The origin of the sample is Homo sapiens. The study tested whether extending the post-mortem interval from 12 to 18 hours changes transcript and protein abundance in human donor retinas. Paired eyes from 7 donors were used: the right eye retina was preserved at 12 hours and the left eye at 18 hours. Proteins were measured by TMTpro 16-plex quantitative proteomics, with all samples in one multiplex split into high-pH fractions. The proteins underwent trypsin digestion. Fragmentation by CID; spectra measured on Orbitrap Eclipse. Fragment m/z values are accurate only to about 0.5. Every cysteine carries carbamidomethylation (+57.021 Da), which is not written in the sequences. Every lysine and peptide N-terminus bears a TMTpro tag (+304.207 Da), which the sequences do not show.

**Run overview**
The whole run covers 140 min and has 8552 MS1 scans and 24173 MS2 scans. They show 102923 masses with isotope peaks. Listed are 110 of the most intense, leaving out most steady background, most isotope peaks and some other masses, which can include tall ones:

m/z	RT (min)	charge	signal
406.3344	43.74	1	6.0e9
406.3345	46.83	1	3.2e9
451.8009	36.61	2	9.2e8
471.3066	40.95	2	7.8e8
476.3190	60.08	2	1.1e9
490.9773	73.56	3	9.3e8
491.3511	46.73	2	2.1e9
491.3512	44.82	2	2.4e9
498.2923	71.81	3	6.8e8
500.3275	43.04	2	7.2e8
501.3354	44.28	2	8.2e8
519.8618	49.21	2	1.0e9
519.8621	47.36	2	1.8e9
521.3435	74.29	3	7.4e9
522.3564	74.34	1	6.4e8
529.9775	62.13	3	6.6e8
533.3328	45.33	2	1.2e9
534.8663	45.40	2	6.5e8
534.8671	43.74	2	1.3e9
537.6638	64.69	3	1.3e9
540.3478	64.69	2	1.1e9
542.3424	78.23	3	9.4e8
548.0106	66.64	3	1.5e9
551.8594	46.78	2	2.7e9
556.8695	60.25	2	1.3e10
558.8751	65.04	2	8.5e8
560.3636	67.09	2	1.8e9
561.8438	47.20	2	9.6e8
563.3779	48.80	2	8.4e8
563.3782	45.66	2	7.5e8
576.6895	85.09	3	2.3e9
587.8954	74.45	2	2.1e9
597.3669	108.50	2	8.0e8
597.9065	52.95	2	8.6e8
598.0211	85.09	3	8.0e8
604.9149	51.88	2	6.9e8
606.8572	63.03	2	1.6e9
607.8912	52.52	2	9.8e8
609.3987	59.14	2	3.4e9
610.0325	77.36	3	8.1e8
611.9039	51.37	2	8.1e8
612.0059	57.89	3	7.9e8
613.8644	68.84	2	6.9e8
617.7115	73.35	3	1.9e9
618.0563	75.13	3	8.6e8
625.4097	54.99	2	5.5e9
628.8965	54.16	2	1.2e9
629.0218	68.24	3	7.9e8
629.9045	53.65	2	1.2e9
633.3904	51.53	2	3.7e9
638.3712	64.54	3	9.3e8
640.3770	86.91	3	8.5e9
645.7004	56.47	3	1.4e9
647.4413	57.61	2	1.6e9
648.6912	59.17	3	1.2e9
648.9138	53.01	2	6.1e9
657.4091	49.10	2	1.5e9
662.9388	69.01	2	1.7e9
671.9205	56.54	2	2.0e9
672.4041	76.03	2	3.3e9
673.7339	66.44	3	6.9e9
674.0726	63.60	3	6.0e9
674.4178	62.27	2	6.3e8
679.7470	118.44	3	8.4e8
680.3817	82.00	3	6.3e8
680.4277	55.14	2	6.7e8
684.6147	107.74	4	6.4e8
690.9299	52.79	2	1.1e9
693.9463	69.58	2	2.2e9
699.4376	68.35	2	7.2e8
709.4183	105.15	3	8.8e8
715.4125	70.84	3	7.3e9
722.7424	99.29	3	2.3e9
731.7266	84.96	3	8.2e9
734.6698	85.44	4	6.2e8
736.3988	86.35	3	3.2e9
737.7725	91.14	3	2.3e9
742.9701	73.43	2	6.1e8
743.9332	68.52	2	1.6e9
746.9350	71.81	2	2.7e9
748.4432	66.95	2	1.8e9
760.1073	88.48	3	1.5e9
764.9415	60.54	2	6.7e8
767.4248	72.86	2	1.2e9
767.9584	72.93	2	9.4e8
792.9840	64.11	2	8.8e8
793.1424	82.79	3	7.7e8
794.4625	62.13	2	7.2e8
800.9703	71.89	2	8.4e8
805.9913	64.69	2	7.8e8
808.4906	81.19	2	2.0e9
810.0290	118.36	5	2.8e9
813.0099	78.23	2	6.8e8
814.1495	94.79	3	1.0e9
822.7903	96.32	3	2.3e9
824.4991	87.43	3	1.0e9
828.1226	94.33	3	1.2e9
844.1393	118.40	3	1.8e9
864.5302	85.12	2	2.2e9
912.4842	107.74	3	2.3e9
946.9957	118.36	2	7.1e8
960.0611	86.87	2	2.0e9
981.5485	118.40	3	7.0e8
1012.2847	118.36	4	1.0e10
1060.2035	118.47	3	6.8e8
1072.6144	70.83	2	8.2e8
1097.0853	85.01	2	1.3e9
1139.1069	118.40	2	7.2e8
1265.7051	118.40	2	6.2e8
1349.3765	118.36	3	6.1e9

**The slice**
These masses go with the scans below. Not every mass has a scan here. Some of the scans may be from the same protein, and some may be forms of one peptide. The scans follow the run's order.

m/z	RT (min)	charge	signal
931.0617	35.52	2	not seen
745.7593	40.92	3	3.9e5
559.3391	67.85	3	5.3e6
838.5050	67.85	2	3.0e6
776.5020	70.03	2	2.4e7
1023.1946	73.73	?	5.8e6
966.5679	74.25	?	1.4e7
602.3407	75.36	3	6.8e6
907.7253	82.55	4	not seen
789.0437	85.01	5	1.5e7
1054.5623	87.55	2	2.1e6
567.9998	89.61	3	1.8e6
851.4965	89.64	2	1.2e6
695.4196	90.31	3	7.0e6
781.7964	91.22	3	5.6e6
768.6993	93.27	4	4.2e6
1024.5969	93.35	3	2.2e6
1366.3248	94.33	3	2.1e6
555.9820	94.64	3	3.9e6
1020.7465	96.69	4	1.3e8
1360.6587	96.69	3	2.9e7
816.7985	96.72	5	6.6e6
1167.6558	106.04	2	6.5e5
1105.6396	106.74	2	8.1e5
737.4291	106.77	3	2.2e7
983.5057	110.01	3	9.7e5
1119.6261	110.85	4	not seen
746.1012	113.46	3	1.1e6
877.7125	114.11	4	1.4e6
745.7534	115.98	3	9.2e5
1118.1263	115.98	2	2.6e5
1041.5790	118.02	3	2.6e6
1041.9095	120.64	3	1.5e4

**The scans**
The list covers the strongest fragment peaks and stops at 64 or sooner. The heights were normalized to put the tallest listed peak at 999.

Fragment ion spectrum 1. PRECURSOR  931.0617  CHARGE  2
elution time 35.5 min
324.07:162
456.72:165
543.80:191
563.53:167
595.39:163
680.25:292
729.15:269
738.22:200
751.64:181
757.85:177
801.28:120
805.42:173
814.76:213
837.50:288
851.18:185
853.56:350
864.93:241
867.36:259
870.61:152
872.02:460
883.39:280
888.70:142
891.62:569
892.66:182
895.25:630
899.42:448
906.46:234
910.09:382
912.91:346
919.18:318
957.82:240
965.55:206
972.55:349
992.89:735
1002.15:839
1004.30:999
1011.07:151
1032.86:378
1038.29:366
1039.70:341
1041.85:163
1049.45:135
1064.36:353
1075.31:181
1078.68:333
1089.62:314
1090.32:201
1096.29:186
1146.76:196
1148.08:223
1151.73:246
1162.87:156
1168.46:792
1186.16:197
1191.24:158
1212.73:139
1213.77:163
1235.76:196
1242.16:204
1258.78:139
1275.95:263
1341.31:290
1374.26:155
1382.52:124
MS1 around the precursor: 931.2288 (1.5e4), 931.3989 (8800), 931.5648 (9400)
Marked peaks: none made
Candidate sequences: no peptide assigned

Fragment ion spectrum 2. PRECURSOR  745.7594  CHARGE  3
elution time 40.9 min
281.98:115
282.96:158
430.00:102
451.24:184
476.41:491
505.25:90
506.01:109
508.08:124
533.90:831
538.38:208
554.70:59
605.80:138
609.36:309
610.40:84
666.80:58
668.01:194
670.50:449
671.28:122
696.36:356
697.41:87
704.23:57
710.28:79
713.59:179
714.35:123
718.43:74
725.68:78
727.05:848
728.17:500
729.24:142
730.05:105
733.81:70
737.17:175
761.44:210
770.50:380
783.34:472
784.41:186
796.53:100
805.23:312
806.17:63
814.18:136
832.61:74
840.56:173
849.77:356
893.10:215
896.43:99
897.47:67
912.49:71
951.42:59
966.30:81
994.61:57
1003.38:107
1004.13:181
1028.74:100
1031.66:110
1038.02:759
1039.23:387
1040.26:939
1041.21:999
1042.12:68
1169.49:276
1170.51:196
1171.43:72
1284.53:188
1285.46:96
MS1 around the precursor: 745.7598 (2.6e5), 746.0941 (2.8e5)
Marked peaks: 451.24 y1+ +K, 538.38 y2+ +S, 609.36 y3+ +A, 696.36 y4+ +S, 783.34 y5+ +S, 896.43 y6+ +L, 1169.49 y9+ +GSE, 1284.53 y10+ +D, 951.42 b3+ +KVD, 476.41 b3++, 533.90 b4++ +D, 605.80 b6++ +GS, 670.50 b7++ +E, 727.05 b8++ +L, 770.50 b9++ +S, 814.18 b10++ +S, 849.77 b11++ +A, 893.10 b12++ +S, 761.44 b9-H2O++, 840.56 b11-H2O++, 610.40 y3+ iso1, 697.41 y4+ iso1, 784.41 y5+ iso1, 897.47 y6+ iso1, 1170.51 y9+ iso1, 1285.46 y10+ iso1
Candidate sequences:
1. KVDDGSELSSASK	near certain, 99%

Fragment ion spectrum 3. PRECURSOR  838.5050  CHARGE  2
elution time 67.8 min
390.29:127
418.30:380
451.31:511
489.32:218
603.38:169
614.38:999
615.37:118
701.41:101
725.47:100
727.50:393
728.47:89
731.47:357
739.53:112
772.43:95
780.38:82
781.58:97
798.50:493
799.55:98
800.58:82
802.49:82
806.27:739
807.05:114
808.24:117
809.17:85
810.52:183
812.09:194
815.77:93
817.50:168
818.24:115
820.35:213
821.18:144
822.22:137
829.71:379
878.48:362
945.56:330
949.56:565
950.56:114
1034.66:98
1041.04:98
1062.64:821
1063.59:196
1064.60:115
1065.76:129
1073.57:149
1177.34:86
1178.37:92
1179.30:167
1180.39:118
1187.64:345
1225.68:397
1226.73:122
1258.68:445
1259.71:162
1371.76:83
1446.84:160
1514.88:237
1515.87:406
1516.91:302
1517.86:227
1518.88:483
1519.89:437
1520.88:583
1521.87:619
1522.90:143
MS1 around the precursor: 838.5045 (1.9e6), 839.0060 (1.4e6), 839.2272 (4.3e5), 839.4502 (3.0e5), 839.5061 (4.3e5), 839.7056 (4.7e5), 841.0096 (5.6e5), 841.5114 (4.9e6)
Marked peaks: 451.31 y1+ +K, 614.38 y2+ +Y, 727.50 y3+ +I, 798.50 y4+ +A, 945.56 y5+ +F, 1073.57 y6+ +Q, 1187.64 y7+ +N, 1258.68 y8+ +A, 418.30 b1+ +L, 489.32 b2+ +A, 603.38 b3+ +N, 731.47 b4+ +Q, 878.48 b5+ +F, 949.56 b6+ +A, 1062.64 b7+ +I, 1225.68 b8+ +Y, 390.29 a1+, 1034.66 a7+, 829.71 precursor-H2O++, 615.37 y2+ iso1, 728.47 y3+ iso1, 799.55 y4+ iso1, 950.56 b6+ iso1, 1063.59 b7+ iso1, 1226.73 b8+ iso1, 1259.71 y8+ iso1
Candidate sequences:
1. LANQFAIYK	near certain, 99%

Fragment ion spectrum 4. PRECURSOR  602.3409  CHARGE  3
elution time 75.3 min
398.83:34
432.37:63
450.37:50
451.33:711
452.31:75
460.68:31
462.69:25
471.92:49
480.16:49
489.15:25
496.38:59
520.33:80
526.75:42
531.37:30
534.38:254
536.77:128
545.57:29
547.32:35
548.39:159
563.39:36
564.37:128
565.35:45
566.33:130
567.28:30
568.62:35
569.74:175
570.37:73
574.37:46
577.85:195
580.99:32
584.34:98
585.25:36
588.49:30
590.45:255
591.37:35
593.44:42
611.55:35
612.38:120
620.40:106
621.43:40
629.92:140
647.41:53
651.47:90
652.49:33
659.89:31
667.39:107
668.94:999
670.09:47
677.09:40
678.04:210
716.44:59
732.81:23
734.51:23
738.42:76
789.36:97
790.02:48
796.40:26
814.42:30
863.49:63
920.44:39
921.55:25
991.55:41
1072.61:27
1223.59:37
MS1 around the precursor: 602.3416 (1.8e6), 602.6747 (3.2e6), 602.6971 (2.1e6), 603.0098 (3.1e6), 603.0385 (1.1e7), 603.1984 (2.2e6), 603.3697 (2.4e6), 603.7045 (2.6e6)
Marked peaks: 451.33 y1+ +K, 564.37 y2+ +L, 651.47 y3+ +S, 738.42 y4+ +S, 471.92 y6++ +GF, 548.39 b2+ +GW, 647.41 b3+ +V, 863.49 b5+ +TD, 432.37 b5++, 920.44 b6+ +G, 534.38 b7++ +F, 577.85 b8++ +S, 678.04 b10++ +SL, 620.40 y9-H2O++, 1223.59 b9-H2O+, 612.38 b9-H2O++, 668.94 b10-H2O++, 520.33 a2+ or y7-H2O++, 452.31 y1+ iso1, 565.35 y2+ iso1, 652.49 y3+ iso1, 921.55 b6+ iso1
Candidate sequences:
1. GWVTDGFSSLK	near certain, 99%

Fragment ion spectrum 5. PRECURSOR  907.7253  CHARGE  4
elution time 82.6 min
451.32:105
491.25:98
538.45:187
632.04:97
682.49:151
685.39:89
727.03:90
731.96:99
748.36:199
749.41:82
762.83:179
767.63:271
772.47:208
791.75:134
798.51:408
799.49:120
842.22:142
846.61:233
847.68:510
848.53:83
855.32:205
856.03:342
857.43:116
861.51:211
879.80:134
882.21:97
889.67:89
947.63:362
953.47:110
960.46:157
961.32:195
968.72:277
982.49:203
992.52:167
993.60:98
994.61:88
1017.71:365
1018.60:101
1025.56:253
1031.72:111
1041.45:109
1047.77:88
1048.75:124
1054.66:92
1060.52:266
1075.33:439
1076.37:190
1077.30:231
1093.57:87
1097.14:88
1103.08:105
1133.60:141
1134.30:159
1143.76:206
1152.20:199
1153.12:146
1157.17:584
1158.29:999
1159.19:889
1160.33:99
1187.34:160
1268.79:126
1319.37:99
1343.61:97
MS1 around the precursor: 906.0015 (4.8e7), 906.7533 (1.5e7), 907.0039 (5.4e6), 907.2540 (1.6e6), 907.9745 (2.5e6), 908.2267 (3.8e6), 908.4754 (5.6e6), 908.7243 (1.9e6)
Marked peaks: 491.25 b2+ +AD, 748.36 b4+ +QE, 861.51 b5+ +L, 992.52 b6+ +M, 1093.57 b7+ +T, 1343.61 b9+ +YS, 798.51 b11++ +HD, 968.72 b14++ +NII, 1048.75 b15++ +C, 1077.30 b16++ +G, 1133.60 b17++ +I, 1054.66 y7-H2O+, 749.41 b4+ iso1, 993.60 b6+ iso1
Candidate sequences:
1. ADQELMTYSHDNIICGITSVSFSKSGR with an M+3 precursor	very likely, 85%
2. anything else	long shot, 15%

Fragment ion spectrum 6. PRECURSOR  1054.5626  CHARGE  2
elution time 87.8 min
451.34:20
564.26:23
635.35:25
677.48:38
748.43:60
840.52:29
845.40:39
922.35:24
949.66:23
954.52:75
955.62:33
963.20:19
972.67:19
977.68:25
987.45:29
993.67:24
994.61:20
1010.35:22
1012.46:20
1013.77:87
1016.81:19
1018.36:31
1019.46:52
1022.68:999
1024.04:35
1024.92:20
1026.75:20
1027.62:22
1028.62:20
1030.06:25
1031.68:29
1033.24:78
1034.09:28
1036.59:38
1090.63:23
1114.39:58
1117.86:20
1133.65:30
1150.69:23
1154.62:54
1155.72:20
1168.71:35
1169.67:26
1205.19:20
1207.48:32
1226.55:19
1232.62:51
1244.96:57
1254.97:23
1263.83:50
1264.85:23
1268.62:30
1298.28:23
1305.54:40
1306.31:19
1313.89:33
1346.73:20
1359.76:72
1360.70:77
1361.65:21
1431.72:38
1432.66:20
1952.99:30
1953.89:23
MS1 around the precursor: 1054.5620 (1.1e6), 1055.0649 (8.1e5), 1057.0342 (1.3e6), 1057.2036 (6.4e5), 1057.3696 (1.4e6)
Marked peaks: 845.40 y6+, 1154.62 y9+ +PVI, 1268.62 y10+ +N, 1431.72 y11+ +Y, 564.26 b3+ +SAT, 677.48 b4+ +I, 840.52 b5+ +Y, 954.52 b6+ +N, 1150.69 b8+ +PV, 1263.83 b9+ +I, 1133.65 b8-NH3+, 955.62 b6+ iso1, 1155.72 y9+ iso1, 1264.85 b9+ iso1, 1432.66 y11+ iso1
Candidate sequences:
1. SATIYNPVIYVFM[Oxidation]NR	very likely, 90%

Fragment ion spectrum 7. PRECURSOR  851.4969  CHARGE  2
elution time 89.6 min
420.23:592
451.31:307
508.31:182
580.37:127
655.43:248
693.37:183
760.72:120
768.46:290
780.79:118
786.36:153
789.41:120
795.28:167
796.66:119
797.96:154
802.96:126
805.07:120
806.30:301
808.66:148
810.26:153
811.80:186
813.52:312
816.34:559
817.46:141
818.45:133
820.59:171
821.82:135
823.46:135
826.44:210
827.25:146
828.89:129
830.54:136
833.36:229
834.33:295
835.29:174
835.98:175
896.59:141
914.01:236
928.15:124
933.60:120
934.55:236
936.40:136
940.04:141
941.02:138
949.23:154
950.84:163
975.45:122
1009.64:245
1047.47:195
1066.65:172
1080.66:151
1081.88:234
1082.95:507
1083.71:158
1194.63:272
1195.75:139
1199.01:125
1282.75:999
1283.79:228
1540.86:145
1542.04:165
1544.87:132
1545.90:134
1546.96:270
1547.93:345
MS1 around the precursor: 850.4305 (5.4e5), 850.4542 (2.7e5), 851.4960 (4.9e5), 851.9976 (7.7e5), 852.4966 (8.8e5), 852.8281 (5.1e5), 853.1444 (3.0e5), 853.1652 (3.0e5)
Marked peaks: 451.31 y1+ +K, 508.31 y2+ +G, 655.43 y3+ +F, 768.46 y4+ +L, 896.59 y5+ +Q, 1009.64 y6+ +L, 1282.75 y8+ +CI, 420.23 b1+ +N[Deamidated], 580.37 b2+ +C, 693.37 b3+ +I, 806.30 b4+ +L, 934.55 b5+ +Q, 1047.47 b6+ +L, 1194.63 b7+ +F, 789.41 b4-NH3+, 1195.75 b7+ iso1, 1283.79 y8+ iso1
Candidate sequences:
1. N[Deamidated]CILQLFGK	near certain, 99%

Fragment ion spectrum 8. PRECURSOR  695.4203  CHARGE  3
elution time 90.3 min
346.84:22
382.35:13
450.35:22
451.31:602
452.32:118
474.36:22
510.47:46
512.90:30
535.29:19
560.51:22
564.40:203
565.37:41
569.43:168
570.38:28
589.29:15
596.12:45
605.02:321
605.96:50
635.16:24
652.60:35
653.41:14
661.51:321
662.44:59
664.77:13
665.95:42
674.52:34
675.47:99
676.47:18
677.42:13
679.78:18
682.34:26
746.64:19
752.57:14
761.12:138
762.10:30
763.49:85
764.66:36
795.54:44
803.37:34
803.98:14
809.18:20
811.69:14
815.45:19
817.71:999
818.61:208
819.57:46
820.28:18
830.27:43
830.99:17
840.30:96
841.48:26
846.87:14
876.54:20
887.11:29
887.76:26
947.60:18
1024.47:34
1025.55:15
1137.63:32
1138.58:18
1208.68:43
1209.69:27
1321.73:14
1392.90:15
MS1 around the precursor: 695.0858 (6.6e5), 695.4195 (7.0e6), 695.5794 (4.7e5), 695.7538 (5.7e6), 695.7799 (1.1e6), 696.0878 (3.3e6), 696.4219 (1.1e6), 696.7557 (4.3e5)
Marked peaks: 451.31 y1+ +K, 564.40 y2+ +I, 346.84 y3++ +Q, 763.49 y4+ +A, 876.54 y5+ +L, 947.60 y6+ +A, 474.36 y6++, 535.29 b2+ +MV, 682.34 b3+ +F, 795.54 b4+ +I, 1024.47 b6+ +N[Deamidated]N, 512.90 b6++, 1137.63 b7+ +I, 569.43 b7++, 1208.68 b8+ +A, 605.02 b8++, 1321.73 b9+ +L, 661.51 b9++, 761.12 b11++ +AQ, 817.71 b12++ +I, 674.52 y3-H2O+, 675.47 y3-NH3+, 560.51 b7-H2O++, 452.32 y1+ iso1, 565.37 y2+ iso1, 676.47 y3-NH3+ iso1, 764.66 y4+ iso1, 1025.55 b6+ iso1, 1138.58 b7+ iso1, 1209.69 b8+ iso1
Candidate sequences:
1. MVFIN[Deamidated]NIALAQIK	toss-up, 50%
2. MVFINN[Deamidated]IALAQIK	toss-up, 45%
The fragments leave the site open.

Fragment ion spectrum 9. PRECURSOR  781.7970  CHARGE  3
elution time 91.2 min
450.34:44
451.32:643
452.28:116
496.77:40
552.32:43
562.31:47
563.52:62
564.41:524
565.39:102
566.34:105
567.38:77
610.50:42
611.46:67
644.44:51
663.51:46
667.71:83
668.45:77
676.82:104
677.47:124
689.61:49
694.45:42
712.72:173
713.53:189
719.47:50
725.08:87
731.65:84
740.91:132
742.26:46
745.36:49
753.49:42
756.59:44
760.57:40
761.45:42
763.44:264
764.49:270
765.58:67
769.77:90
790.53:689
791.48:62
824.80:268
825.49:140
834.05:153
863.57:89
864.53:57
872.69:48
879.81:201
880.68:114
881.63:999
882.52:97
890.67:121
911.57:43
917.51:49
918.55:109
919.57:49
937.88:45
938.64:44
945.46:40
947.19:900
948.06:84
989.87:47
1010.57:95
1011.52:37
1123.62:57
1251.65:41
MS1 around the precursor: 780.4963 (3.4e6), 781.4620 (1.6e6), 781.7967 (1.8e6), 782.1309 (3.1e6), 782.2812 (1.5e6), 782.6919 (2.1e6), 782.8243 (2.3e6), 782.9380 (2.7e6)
Marked peaks: 451.32 y1+ +K, 564.41 y2+ +L, 677.47 y3+ +L, 764.49 y4+ +S, 863.57 y5+ +V, 667.71 y9++, 760.57 y11++ +SV, 911.57 b5+, 1010.57 b6+ +V, 1123.62 b7+ +L, 562.31 b7++, 1251.65 b8+ +Q, 676.82 b9++ +T, 740.91 b10++ +Q, 790.53 b11++ +V, 834.05 b12++ +S, 890.67 b13++ +L, 947.19 b14++ +L, 881.63 b13-H2O++, 452.28 y1+ iso1, 565.39 y2+ iso1, 765.58 y4+ iso1, 864.53 y5+ iso1, 1011.52 b6+ iso1
Candidate sequences:
1. DQYISVLQTQVSLLK	near certain, 99%

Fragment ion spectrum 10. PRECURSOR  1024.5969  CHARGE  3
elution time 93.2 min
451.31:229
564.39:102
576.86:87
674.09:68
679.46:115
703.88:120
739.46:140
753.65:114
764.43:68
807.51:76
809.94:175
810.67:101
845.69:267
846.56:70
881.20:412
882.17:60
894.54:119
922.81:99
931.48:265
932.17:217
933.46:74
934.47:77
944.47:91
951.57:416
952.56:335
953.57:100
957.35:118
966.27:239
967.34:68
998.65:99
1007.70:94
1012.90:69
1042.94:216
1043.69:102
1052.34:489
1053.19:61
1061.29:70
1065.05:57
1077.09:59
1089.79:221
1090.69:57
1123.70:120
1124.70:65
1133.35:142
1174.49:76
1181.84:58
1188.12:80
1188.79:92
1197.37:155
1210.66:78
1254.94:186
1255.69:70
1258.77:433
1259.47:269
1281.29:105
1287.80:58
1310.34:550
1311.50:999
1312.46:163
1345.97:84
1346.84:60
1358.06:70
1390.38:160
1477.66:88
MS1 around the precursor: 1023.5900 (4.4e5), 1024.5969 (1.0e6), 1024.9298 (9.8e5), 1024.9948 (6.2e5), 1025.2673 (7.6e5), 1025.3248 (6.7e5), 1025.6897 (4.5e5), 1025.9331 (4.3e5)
Marked peaks: 451.31 y1+ +K, 564.39 y2+ +I, 679.46 y3+ +D, 807.51 y4+ +Q, 894.54 y5+ +S, 1123.70 y8+ +TAG, 1210.66 y9+ +S, 753.65 b8++, 809.94 b9++ +L, 845.69 b10++ +A, 881.20 b11++ +A, 1089.79 b16++, 1133.35 b17++ +S, 1197.37 b18++ +Q, 1254.94 b19++ +D, 1311.50 b20++ +I, 933.46 y6-H2O+, 934.47 y6-NH3+, 922.81 b12-H2O++, 966.27 b13-H2O++, 951.57 y6+ or b3+, 1052.34 b15-H2O++ or y18-H2O++, 1124.70 y8+ iso1
Candidate sequences:
1. VKDELQALLAATSTAGSQDIK	near certain, 99%

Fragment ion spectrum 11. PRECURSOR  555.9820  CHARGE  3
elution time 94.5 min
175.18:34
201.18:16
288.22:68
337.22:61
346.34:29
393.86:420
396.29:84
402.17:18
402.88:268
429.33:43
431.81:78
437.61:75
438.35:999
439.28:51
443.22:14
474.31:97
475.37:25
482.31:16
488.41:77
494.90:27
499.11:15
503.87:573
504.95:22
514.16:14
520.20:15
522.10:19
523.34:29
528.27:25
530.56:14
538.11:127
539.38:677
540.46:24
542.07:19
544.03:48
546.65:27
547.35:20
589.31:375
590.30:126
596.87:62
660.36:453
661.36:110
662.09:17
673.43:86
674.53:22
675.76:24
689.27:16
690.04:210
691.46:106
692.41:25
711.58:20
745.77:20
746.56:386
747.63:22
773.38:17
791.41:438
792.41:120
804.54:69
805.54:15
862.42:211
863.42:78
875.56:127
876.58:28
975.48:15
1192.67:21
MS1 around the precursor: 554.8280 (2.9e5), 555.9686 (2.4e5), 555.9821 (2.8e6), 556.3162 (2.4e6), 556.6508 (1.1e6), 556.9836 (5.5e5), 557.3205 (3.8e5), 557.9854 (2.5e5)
Marked peaks: 175.18 y1+ +R, 288.22 y2+ +L, 474.31 y3+ +W, 589.31 y4+ +D, 660.36 y5+ +A, 791.41 y6+ +M, 396.29 y6++, 862.42 y7+ +A, 431.81 y7++, 975.48 y8+ +L, 488.41 y8++, 691.46 b4+, 804.54 b5+ +L, 402.88 b5++, 875.56 b6+ +A, 438.35 b6++, 503.87 b7++ +M, 1192.67 b9+ +AD, 596.87 b9++, 690.04 b10++ +W, 746.56 b11++ +L, 673.43 b4-H2O+, 429.33 b6-H2O++, 494.90 b7-H2O++, 475.37 y3+ iso1, 661.36 y5+ iso1, 674.53 b4-H2O+ iso1, 692.41 b4+ iso1, 792.41 y6+ iso1, 805.54 b5+ iso1, 863.42 y7+ iso1, 876.58 b6+ iso1
Candidate sequences:
1. ATLTLAMADWLR	near certain, 99%

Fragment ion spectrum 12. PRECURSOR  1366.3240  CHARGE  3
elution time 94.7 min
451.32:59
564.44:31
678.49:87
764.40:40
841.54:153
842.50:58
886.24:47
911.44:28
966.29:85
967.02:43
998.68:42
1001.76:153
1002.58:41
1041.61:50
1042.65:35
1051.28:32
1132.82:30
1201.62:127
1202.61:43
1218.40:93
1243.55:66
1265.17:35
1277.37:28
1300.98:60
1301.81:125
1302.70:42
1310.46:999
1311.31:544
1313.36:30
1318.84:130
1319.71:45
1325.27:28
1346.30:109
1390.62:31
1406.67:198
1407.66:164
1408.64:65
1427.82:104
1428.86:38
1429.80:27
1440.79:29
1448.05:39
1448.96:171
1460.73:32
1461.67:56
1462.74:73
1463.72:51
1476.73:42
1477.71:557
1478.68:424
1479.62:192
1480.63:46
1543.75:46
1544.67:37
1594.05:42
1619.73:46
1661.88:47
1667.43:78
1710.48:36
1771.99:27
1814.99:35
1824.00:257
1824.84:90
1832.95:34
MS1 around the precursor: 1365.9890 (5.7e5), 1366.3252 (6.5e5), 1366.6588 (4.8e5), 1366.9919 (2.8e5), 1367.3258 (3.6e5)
Marked peaks: 564.44 y2+ +LK, 678.49 y3+ +N, 841.54 y4+ +Y, 1041.61 y6+ +SI, 1201.62 y7+ +C, 1771.99 y13+, 1001.76 y15++ +AC, 1218.40 y19++, 1310.46 y21++ +PS, 1346.30 y22++ +A, 1427.82 y23++ +Y, 1594.05 y26++ +TCA, 1667.43 y27++ +M[Oxidation], 764.40 b4+, 911.44 b5+ +M[Oxidation], 1243.55 b8+ +TCA, 1406.67 b9+ +Y, 1477.71 b10+ +A, 1661.88 b12+ +PS, 1832.95 b14+ +GN, 998.68 b15++ +Y, 1448.96 b24++, 1710.48 b28++, 1824.00 b30++ +NL, 1301.81 y21-H2O++, 1619.73 b27-H2O++, 842.50 y4+ iso1, 1202.61 y7+ iso1, 1407.66 b9+ iso1, 1478.68 b10+ iso1
Candidate sequences:
1. SSWVM[Oxidation]TCAYAPSGNYVACGGLDN[Deamidated]ICSIYNLK	likely, 65%
2. SSWVM[Oxidation]TCAYAPSGNYVACGGLDNICSIYNLK with an M+1 precursor	long shot, 10%
3. SSWVM[Oxidation]TCAYAPSGN[Deamidated]YVACGGLDNICSIYNLK	long shot, 5%
4. anything else	long shot, 20%

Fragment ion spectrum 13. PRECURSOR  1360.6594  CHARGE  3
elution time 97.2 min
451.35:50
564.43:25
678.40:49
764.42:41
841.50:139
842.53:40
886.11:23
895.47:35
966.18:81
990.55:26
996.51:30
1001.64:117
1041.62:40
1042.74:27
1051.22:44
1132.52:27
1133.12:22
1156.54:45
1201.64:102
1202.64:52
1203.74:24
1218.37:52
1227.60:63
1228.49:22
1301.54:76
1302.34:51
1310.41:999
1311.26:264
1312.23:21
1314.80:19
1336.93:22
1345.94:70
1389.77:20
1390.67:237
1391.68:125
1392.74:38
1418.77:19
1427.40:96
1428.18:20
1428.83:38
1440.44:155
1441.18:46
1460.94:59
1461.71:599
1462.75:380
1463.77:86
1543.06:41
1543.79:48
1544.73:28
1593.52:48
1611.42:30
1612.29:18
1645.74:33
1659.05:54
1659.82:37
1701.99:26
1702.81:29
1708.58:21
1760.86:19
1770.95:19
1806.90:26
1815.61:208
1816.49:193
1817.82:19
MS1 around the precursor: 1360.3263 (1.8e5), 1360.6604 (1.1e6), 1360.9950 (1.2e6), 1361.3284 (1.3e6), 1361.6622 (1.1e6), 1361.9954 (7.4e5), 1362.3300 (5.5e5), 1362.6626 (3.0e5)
Marked peaks: 451.35 y1+ +K, 564.43 y2+ +L, 678.40 y3+ +N, 841.50 y4+ +Y, 1041.62 y6+ +SI, 1201.64 y7+ +C, 1314.80 y8+ +I, 1428.83 y9+ +N, 1543.79 y10+ +D, 1770.95 y13+ +GGL, 886.11 y13++, 966.18 y14++ +C, 1001.64 y15++ +A, 1051.22 y16++ +V, 1132.52 y17++ +Y, 1218.37 y19++ +GN, 1310.41 y21++ +PS, 1345.94 y22++ +A, 1427.40 y23++ +Y, 1593.52 y26++ +TCA, 1659.05 y27++ +M, 1708.58 y28++ +V, 764.42 b4+, 895.47 b5+ +M, 996.51 b6+ +T, 1156.54 b7+ +C, 1227.60 b8+ +A, 1390.67 b9+ +Y, 1461.71 b10+ +A, 1645.74 b12+ +PS, 1702.81 b13+ +G, 990.55 b15++ +NY, 1440.44 b24++, 1701.99 b28++, 1815.61 b30++ +NL, 1611.42 b27-H2O++, 842.53 y4+ iso1, 1042.74 y6+ iso1, 1202.64 y7+ iso1, 1228.49 b8+ iso1, 1391.68 b9+ iso1, 1544.73 y10+ iso1
Candidate sequences:
1. SSWVMTCAYAPSGNYVACGGLDNICSIYNLK	near certain, 99%

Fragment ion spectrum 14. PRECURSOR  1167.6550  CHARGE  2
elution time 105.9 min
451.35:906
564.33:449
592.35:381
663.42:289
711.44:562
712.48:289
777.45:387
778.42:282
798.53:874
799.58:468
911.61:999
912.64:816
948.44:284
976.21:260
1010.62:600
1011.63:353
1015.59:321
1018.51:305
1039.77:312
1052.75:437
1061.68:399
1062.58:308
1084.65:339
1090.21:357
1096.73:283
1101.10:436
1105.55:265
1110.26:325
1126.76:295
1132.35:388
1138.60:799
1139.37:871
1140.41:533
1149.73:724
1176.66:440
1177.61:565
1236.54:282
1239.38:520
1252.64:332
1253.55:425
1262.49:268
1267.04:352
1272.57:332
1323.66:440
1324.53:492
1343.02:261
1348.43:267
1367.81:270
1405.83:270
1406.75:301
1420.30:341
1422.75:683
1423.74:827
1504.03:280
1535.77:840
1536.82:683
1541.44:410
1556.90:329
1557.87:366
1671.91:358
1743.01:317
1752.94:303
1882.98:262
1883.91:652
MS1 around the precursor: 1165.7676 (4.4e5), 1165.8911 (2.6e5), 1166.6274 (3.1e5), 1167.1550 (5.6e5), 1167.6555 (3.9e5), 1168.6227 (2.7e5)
Marked peaks: 451.35 y1+ +K, 711.44 y3+ +FL, 798.53 y4+ +S, 911.61 y5+ +L, 1010.62 y6+ +V, 1272.57 y8+ +DF, 1556.90 y11+ +GNL, 592.35 b3+ +SEA, 663.42 b4+ +A, 777.45 b5+ +N, 948.44 b7+ +GN, 1061.68 b8+ +L, 1176.66 b9+ +D, 1323.66 b10+ +F, 1422.75 b11+ +V, 1535.77 b12+ +L, 1882.98 b15+ +SFL, 1367.81 y9-H2O+, 1405.83 b11-NH3+, 564.33 a3+ or y2+, 712.48 y3+ iso1, 799.58 y4+ iso1, 1011.63 y6+ iso1, 1062.58 b8+ iso1, 1536.82 b12+ iso1, 1557.87 y11+ iso1
Candidate sequences:
1. SEAANGNLDFVLSFLK with an M+1 precursor	near certain, 98%

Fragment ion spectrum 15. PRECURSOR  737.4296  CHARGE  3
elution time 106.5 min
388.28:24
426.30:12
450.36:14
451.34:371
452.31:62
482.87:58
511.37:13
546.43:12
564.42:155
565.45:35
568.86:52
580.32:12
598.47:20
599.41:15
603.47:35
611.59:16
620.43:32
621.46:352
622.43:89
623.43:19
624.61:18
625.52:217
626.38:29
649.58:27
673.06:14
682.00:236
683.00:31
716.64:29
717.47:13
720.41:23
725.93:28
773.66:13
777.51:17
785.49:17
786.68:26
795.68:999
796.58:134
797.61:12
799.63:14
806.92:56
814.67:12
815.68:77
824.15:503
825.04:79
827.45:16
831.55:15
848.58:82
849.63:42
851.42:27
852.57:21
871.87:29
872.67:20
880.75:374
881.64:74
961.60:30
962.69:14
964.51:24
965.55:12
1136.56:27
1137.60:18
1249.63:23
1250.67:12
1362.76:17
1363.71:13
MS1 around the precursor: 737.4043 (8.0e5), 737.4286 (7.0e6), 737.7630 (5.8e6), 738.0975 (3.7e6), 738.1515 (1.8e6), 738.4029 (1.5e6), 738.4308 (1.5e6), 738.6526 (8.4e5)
Marked peaks: 451.34 y1+ +K, 564.42 y2+ +L, 621.46 y3+ +G, 848.58 y5+ +NL, 961.60 y6+ +I, 720.41 b4+, 851.42 b5+ +M, 964.51 b6+ +I, 1136.56 b8+ +GD, 568.86 b8++, 1249.63 b9+ +I, 625.52 b9++, 1362.76 b10+ +I, 682.00 b10++, 795.68 b12++ +NL, 824.15 b13++ +G, 880.75 b14++ +L, 603.47 y3-H2O+, 452.31 y1+ iso1, 565.45 y2+ iso1, 622.43 y3+ iso1, 849.63 y5+ iso1, 962.69 y6+ iso1, 965.55 b6+ iso1, 1137.60 b8+ iso1, 1250.67 b9+ iso1, 1363.71 b10+ iso1
Candidate sequences:
1. SAEQMIGDIINLGLK	near certain, 99%

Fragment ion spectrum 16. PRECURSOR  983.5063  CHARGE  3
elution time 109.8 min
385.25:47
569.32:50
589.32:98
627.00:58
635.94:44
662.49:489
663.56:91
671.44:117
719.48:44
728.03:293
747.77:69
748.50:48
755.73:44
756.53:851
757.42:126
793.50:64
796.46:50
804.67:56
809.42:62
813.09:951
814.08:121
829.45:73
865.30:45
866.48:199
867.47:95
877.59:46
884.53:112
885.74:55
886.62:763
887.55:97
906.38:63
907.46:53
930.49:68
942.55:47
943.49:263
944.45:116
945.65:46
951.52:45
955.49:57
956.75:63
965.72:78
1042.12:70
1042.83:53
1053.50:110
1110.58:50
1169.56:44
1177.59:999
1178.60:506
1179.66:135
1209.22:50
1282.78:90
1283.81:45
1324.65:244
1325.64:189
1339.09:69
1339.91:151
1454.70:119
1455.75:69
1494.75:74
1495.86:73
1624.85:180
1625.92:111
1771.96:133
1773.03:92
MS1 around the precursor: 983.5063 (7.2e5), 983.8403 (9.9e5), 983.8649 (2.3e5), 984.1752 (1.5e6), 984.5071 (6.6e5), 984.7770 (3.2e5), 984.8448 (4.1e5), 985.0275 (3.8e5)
Marked peaks: 385.25 y3+ +LPR, 809.42 y7+, 866.48 y8+ +G, 1177.59 y11+ +PDV, 589.32 y11++, 1324.65 y12+ +F, 719.48 y13++ +L, 1494.75 y14+ +G, 747.77 y14++, 804.67 y15++ +I, 955.49 y18++ +ETA, 796.46 b4+, 943.49 b5+ +M[Oxidation], 1169.56 b7+ +PE, 671.44 b9++ +TA, 1454.70 b10+ +I, 728.03 b10++, 756.53 b11++ +G, 1624.85 b12+ +L, 813.09 b12++, 1771.96 b13+ +F, 886.62 b13++, 1042.12 b16++ +PDV, 1209.22 b20++, 1282.78 b21++ +F, 1339.09 b22++ +L, 877.59 b13-H2O++, 662.49 y12++ or b9-H2O++, 867.47 y8+ iso1, 944.45 b5+ iso1, 1178.60 y11+ iso1, 1325.64 y12+ iso1, 1455.75 b10+ iso1, 1495.86 y14+ iso1, 1625.92 b12+ iso1, 1773.03 b13+ iso1
Candidate sequences:
1. CLFAM[Oxidation]PETAIGLFPDVGGGYFLPR	near certain, 99%

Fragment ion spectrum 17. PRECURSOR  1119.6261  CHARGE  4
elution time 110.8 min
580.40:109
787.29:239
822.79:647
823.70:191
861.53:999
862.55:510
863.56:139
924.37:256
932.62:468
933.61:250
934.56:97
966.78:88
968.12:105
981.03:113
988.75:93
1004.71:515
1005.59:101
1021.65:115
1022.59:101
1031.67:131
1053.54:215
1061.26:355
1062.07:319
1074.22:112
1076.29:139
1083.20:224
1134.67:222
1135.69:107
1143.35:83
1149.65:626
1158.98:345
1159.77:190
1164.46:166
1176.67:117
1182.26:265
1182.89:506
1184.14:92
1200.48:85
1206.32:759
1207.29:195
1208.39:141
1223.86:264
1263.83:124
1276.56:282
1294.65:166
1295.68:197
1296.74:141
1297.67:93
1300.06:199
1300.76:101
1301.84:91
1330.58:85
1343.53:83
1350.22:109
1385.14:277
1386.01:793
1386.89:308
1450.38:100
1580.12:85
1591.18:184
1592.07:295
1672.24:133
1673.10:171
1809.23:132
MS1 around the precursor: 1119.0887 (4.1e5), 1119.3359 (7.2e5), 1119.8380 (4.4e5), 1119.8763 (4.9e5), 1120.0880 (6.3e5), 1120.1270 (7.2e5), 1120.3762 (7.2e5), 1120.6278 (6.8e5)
Marked peaks: 580.40 y2+ +EK, 861.53 y5+ +PAI, 932.62 y6+ +A, 1031.67 y7+ +V, 787.29 b8++, 1158.98 b15++, 1263.83 b17++ +PL, 1350.22 b19++ +TA, 1385.14 b20++ +A, 1300.76 y10-H2O+, 822.79 b9++ or a2+, 862.55 y5+ iso1, 933.61 y6+ iso1, 1301.84 y10-H2O+ iso1
Candidate sequences:
1. LKPYVSYLAPESEETPLTAAQLFSEAVAPAIEK	very likely, 90%

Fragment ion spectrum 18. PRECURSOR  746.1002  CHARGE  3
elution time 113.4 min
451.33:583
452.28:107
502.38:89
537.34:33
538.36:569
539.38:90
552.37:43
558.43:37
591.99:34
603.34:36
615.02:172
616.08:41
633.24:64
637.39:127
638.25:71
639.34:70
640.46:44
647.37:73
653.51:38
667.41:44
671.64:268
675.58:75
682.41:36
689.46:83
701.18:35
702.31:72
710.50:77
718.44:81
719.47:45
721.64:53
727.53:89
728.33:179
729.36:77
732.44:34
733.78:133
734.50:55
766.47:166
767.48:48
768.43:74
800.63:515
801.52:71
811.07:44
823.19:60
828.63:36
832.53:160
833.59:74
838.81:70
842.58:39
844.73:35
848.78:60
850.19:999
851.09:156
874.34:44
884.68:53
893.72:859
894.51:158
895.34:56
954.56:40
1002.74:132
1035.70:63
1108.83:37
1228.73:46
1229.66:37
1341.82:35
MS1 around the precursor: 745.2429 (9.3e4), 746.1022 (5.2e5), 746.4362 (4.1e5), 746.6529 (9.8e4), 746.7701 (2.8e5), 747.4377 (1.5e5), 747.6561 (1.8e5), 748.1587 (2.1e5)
Marked peaks: 451.33 y1+ +K, 538.36 y2+ +S, 637.39 y3+ +V, 766.47 y4+ +E, 832.53 b4+, 558.43 b6++ +PW, 1228.73 b7+ +L, 615.02 b7++, 1341.82 b8+ +L, 671.64 b8++, 800.63 b10++ +EE, 850.19 b11++ +V, 893.72 b12++ +S, 452.28 y1+ iso1, 539.38 y2+ iso1, 767.48 y4+ iso1, 833.59 b4+ iso1, 1229.66 b7+ iso1
Candidate sequences:
1. WVELPWLLEEVSK	near certain, 99%

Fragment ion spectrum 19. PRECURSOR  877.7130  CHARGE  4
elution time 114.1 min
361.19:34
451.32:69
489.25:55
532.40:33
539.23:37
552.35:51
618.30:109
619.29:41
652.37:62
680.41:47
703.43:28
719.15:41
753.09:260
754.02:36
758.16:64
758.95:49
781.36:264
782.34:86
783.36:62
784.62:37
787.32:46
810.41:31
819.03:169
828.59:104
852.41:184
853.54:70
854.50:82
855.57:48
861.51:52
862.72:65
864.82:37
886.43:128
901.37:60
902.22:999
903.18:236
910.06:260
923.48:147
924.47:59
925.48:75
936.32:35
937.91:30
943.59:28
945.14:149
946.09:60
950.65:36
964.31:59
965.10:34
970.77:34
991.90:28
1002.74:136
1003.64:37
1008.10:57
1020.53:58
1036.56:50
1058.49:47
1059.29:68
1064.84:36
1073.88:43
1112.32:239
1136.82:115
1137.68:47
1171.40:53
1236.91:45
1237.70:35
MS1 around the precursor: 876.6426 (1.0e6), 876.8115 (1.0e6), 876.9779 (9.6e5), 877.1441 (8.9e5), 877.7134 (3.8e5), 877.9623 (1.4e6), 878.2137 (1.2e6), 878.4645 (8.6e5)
Marked peaks: 361.19 y2+ +WR, 489.25 y3+ +Q, 618.30 y4+ +E, 781.36 y5+ +Y, 852.41 y6+ +A, 923.48 y7+ +A, 1036.56 y8+ +L, 854.50 y22+++, 902.22 b15++, 950.65 b16++ +P, 1008.10 b17++ +D, 1136.82 b20++ +TGV, 532.40 a3+, 828.59 b14++ or b7-H2O+, 619.29 y4+ iso1, 782.34 y5+ iso1, 924.47 y7+ iso1
Candidate sequences:
1. AALAGGTTMILDHVFPDTGVSLLAAYEQWR	near certain, 99%

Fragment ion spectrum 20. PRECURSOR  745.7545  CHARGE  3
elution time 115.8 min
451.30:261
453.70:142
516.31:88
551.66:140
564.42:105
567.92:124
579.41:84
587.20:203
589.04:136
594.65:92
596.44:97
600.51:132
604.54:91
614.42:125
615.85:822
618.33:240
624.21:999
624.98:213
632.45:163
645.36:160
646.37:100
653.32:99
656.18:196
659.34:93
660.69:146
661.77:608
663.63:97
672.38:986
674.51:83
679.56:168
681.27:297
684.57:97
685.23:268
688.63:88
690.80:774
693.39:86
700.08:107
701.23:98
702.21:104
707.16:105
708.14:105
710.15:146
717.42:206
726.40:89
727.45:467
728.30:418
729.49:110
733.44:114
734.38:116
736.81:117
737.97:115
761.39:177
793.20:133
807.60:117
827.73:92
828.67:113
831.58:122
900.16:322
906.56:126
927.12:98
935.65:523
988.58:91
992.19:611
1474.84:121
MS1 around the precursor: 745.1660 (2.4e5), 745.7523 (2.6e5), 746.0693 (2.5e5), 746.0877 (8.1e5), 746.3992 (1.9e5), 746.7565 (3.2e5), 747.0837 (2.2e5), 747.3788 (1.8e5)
Marked peaks: 761.39 y7+, 988.58 y9+ +NL, 693.39 b3+ +QIF, 807.60 b4+ +N, 906.56 b5+ +V, 624.21 b8++ +NNL, 681.27 b9++ +N, 1474.84 b10+ +L, 900.16 b13++ +PQV, 935.65 b14++ +A, 992.19 b15++ +L, 672.38 b9-H2O++
Candidate sequences:
1. QIFNVNNLNLPQVALSF	very likely, 90%

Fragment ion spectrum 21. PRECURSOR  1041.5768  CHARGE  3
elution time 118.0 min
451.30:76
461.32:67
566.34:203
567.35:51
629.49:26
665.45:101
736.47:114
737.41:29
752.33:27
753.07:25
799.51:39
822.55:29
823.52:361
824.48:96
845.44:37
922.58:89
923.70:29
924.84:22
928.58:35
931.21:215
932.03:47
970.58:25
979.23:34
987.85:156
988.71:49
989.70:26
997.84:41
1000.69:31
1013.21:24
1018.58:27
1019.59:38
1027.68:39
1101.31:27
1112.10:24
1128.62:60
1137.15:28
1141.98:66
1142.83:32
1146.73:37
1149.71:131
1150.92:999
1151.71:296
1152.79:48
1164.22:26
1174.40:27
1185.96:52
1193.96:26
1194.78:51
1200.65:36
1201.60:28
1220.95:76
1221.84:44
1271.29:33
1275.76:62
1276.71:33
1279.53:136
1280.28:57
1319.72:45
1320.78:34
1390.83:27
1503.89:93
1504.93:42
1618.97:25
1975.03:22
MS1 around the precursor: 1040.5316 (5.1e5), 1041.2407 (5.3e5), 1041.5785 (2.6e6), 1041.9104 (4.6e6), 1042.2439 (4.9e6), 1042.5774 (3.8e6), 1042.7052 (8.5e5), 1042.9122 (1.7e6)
Marked peaks: 451.30 y1+ +K, 566.34 y2+ +D, 665.45 y3+ +V, 736.47 y4+ +A, 823.52 y5+ +S, 922.58 y6+ +V, 1149.71 y8+ +LN, 1319.72 y10+ +GI, 753.07 y12++ +AN, 461.32 b2+ +GV, 799.51 b5+ +PQI, 928.58 b6+ +E, 1027.68 b7+ +V, 1128.62 b8+ +T, 1275.76 b9+ +F, 1390.83 b10+ +D, 1503.89 b11+ +I, 1618.97 b12+ +D, 845.44 b13++ +A, 931.21 b15++ +NG, 987.85 b16++ +I, 1101.31 b18++ +LN, 1150.92 b19++ +V, 1279.53 b22++ +SAV, 1018.58 y7-H2O+, 1019.59 y7-NH3+, 567.35 y2+ iso1, 737.41 y4+ iso1, 824.48 y5+ iso1, 923.70 y6+ iso1, 1276.71 b9+ iso1, 1320.78 y10+ iso1
Candidate sequences:
1. GVPQIEVTFDIDANGILNVSAVDK	near certain, 99%

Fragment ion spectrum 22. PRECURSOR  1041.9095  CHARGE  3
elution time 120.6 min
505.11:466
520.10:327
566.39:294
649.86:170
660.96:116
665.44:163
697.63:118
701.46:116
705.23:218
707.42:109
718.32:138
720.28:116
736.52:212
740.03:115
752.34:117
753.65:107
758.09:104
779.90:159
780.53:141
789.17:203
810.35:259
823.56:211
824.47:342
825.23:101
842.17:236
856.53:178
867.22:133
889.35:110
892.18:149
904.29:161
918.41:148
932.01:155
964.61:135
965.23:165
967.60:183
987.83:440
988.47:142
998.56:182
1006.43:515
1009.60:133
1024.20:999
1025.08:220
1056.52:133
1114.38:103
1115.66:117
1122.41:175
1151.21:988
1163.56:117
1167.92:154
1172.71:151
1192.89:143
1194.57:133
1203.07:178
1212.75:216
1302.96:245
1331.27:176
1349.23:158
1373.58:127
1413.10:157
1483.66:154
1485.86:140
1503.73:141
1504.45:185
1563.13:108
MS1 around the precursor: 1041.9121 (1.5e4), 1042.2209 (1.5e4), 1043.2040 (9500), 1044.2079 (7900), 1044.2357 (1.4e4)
Compared with scan 21, this peptide measures about 1.00 Da heavier. Shared peaks include scan 21's b11+, b16++, b19++, y2+, y3+, y4+ and y5+.
Marked peaks: 566.39 y2+ +DK, 665.44 y3+ +V, 736.52 y4+ +A, 823.56 y5+ +S, 753.65 y12++, 998.56 y16++, 1163.56 y19++ +EVT, 1503.73 b11+, 987.83 b16++, 1151.21 b19++ +LNV, 1194.57 b20++ +S, 1009.60 b7-H2O+, 1485.86 b11-H2O+
Candidate sequences:
1. GVPQIEVTFDIDAN[Deamidated]GILNVSAVDK	likely, 70%
2. GVPQIEVTFDIDANGILN[Deamidated]VSAVDK	long shot, 15%
3. anything else	long shot, 15%
The fragments leave the site open.

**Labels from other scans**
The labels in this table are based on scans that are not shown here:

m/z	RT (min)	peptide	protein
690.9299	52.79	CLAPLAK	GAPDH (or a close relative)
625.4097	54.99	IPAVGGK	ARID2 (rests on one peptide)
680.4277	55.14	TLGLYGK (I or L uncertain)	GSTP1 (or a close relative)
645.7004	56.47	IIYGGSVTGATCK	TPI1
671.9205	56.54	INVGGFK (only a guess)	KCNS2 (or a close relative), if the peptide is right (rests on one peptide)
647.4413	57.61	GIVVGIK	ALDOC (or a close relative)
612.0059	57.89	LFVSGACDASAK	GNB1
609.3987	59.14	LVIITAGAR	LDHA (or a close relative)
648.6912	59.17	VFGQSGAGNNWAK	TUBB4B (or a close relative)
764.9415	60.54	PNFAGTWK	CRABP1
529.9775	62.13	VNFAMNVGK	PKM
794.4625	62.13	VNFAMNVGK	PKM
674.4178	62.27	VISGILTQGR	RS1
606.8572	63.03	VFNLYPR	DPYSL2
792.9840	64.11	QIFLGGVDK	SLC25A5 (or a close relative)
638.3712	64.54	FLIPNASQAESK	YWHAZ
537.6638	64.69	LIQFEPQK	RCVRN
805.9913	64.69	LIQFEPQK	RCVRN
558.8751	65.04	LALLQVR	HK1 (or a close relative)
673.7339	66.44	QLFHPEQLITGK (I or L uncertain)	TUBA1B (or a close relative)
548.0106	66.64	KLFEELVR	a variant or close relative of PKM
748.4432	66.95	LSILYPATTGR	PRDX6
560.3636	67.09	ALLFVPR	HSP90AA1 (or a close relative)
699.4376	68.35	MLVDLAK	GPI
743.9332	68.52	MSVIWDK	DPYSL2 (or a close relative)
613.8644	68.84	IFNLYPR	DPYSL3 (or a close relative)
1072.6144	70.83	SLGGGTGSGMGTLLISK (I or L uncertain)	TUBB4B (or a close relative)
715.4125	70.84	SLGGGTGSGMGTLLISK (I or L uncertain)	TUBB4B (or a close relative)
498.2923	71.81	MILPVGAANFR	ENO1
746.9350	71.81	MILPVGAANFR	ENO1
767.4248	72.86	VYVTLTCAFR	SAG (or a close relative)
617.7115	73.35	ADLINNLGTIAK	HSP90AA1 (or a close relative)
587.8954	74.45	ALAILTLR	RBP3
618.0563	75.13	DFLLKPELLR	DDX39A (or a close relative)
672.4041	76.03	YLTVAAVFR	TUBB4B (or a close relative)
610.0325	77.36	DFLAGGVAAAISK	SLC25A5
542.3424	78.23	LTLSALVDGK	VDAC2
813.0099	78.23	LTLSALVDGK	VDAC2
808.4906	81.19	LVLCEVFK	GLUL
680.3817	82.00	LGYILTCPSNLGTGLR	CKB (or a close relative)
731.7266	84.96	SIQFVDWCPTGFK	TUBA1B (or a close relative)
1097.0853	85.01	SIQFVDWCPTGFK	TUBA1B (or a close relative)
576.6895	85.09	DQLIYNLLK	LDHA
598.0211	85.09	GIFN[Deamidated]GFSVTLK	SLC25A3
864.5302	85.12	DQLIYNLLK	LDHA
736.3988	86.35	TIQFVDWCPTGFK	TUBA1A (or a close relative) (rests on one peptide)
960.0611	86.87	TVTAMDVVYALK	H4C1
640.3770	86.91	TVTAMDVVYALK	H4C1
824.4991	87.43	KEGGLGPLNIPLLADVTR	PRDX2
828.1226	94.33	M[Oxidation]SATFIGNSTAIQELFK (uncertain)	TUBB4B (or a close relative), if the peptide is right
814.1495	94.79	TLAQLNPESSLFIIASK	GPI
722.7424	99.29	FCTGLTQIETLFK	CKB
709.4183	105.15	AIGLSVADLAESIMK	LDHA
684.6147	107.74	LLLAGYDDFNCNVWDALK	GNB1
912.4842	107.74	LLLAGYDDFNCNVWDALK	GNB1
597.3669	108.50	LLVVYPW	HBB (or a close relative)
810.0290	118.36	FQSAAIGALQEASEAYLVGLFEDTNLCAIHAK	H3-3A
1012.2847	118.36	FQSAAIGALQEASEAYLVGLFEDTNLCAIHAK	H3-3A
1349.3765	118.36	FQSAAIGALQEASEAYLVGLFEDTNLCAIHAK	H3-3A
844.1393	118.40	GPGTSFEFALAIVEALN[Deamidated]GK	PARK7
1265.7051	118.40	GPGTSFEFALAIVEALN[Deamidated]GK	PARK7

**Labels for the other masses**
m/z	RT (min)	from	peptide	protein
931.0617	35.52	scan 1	unassigned	-
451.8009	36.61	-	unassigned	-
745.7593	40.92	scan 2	KVDDGSELSSASK	OPN1MW2 (or a close relative)
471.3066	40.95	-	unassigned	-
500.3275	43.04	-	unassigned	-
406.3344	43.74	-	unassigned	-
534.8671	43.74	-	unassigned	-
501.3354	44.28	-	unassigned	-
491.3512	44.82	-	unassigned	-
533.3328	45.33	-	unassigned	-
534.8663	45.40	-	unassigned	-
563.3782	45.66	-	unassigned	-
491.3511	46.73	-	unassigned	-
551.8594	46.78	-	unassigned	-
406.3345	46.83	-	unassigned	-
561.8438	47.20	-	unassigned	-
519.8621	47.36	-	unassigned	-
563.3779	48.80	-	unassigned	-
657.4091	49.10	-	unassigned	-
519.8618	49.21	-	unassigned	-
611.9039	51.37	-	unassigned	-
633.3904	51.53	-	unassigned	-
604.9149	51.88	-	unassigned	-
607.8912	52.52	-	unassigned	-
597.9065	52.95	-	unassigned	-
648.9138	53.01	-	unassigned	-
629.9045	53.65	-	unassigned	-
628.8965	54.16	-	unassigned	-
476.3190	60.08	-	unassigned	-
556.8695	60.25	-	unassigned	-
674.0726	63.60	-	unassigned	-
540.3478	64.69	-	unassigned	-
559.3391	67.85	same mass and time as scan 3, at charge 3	LANQFAIYK	LRPPRC
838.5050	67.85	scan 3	LANQFAIYK	LRPPRC
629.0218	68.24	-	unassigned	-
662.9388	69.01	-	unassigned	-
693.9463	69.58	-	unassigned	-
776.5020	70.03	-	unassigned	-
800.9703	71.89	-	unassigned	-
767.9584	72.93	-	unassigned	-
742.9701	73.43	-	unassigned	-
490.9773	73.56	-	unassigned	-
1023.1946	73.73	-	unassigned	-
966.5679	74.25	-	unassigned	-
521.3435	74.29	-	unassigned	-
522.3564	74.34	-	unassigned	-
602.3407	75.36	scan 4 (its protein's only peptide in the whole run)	GWVTDGFSSLK	APOC3 (rests on one peptide)
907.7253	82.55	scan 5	ADQELMTYSHDNIICGITSVSFSKSGR with an M+3 precursor	GNB1
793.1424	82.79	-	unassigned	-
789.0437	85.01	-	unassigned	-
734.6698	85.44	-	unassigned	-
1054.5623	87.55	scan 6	SATIYNPVIYVFM[Oxidation]NR	OPN1MW2 (or a close relative)
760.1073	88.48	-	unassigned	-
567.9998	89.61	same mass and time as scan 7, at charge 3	N[Deamidated]CILQLFGK	OPN1MW2 (or a close relative)
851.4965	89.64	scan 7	N[Deamidated]CILQLFGK	OPN1MW2 (or a close relative)
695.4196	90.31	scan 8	MVFIN[Deamidated]NIALAQIK (site uncertain)	LRPPRC
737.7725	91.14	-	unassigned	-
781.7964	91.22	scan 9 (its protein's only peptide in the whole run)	DQYISVLQTQVSLLK	GOLGA4 (rests on one peptide)
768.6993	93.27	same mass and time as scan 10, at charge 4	VKDELQALLAATSTAGSQDIK	SNTA1
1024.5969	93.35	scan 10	VKDELQALLAATSTAGSQDIK	SNTA1
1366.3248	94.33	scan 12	SSWVM[Oxidation]TCAYAPSGNYVACGGLDN[Deamidated]ICSIYNLK (modification uncertain)	GNB1 (or a close relative)
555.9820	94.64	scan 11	ATLTLAMADWLR	SYNM
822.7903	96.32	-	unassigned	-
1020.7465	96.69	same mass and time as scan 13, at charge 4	SSWVMTCAYAPSGNYVACGGLDNICSIYNLK	GNB1 (or a close relative)
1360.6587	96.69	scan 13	SSWVMTCAYAPSGNYVACGGLDNICSIYNLK	GNB1 (or a close relative)
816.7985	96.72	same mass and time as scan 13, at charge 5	SSWVMTCAYAPSGNYVACGGLDNICSIYNLK	GNB1 (or a close relative)
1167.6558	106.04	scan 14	SEAANGNLDFVLSFLK with an M+1 precursor	LRPPRC
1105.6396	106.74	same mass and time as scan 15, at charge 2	SAEQMIGDIINLGLK	SYNM
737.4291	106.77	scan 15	SAEQMIGDIINLGLK	SYNM
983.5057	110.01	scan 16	CLFAM[Oxidation]PETAIGLFPDVGGGYFLPR	HIBCH
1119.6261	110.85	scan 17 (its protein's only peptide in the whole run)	LKPYVSYLAPESEETPLTAAQLFSEAVAPAIEK	MRPL41 (rests on one peptide)
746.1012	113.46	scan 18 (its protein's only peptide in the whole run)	WVELPWLLEEVSK	ZNF483 (rests on one peptide)
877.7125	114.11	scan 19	AALAGGTTMILDHVFPDTGVSLLAAYEQWR	DPYSL4
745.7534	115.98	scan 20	QIFNVNNLNLPQVALSF	DDX18
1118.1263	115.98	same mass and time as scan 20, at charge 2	QIFNVNNLNLPQVALSF	DDX18
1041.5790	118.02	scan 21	GVPQIEVTFDIDANGILNVSAVDK	HSPA8
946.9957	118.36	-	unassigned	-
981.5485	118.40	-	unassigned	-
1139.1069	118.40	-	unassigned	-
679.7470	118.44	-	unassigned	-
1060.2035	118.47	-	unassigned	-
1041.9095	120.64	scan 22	GVPQIEVTFDIDAN[Deamidated]GILNVSAVDK (site uncertain)	HSPA8

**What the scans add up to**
- Scans 2, 6 and 7: 3 peptides of Medium-wave-sensitive opsin 2 (OPN1MW2, P0DN77). These scans cover residues 313-327 and 331-352 of its 364 residues. Each could also come from a close relative.
- Scans 3, 8 and 14: 3 peptides of Leucine-rich PPR motif-containing protein, mitochondrial (LRPPRC, P42704). These scans cover residues 514-529, 1177-1189 and 1244-1252 of its 1394 residues.
- Scans 5, 12 and 13: 2 peptides of Guanine nucleotide-binding protein G(I)/G(S)/G(T) subunit beta-1 (GNB1, P62873). These scans cover residues 97-127 and 257-283 of its 340 residues. 1 of the peptides could also come from a close relative.
- Scans 11 and 15: 2 peptides of Synemin (SYNM, O15061). These scans cover residues 281-292 and 721-735 of its 1565 residues.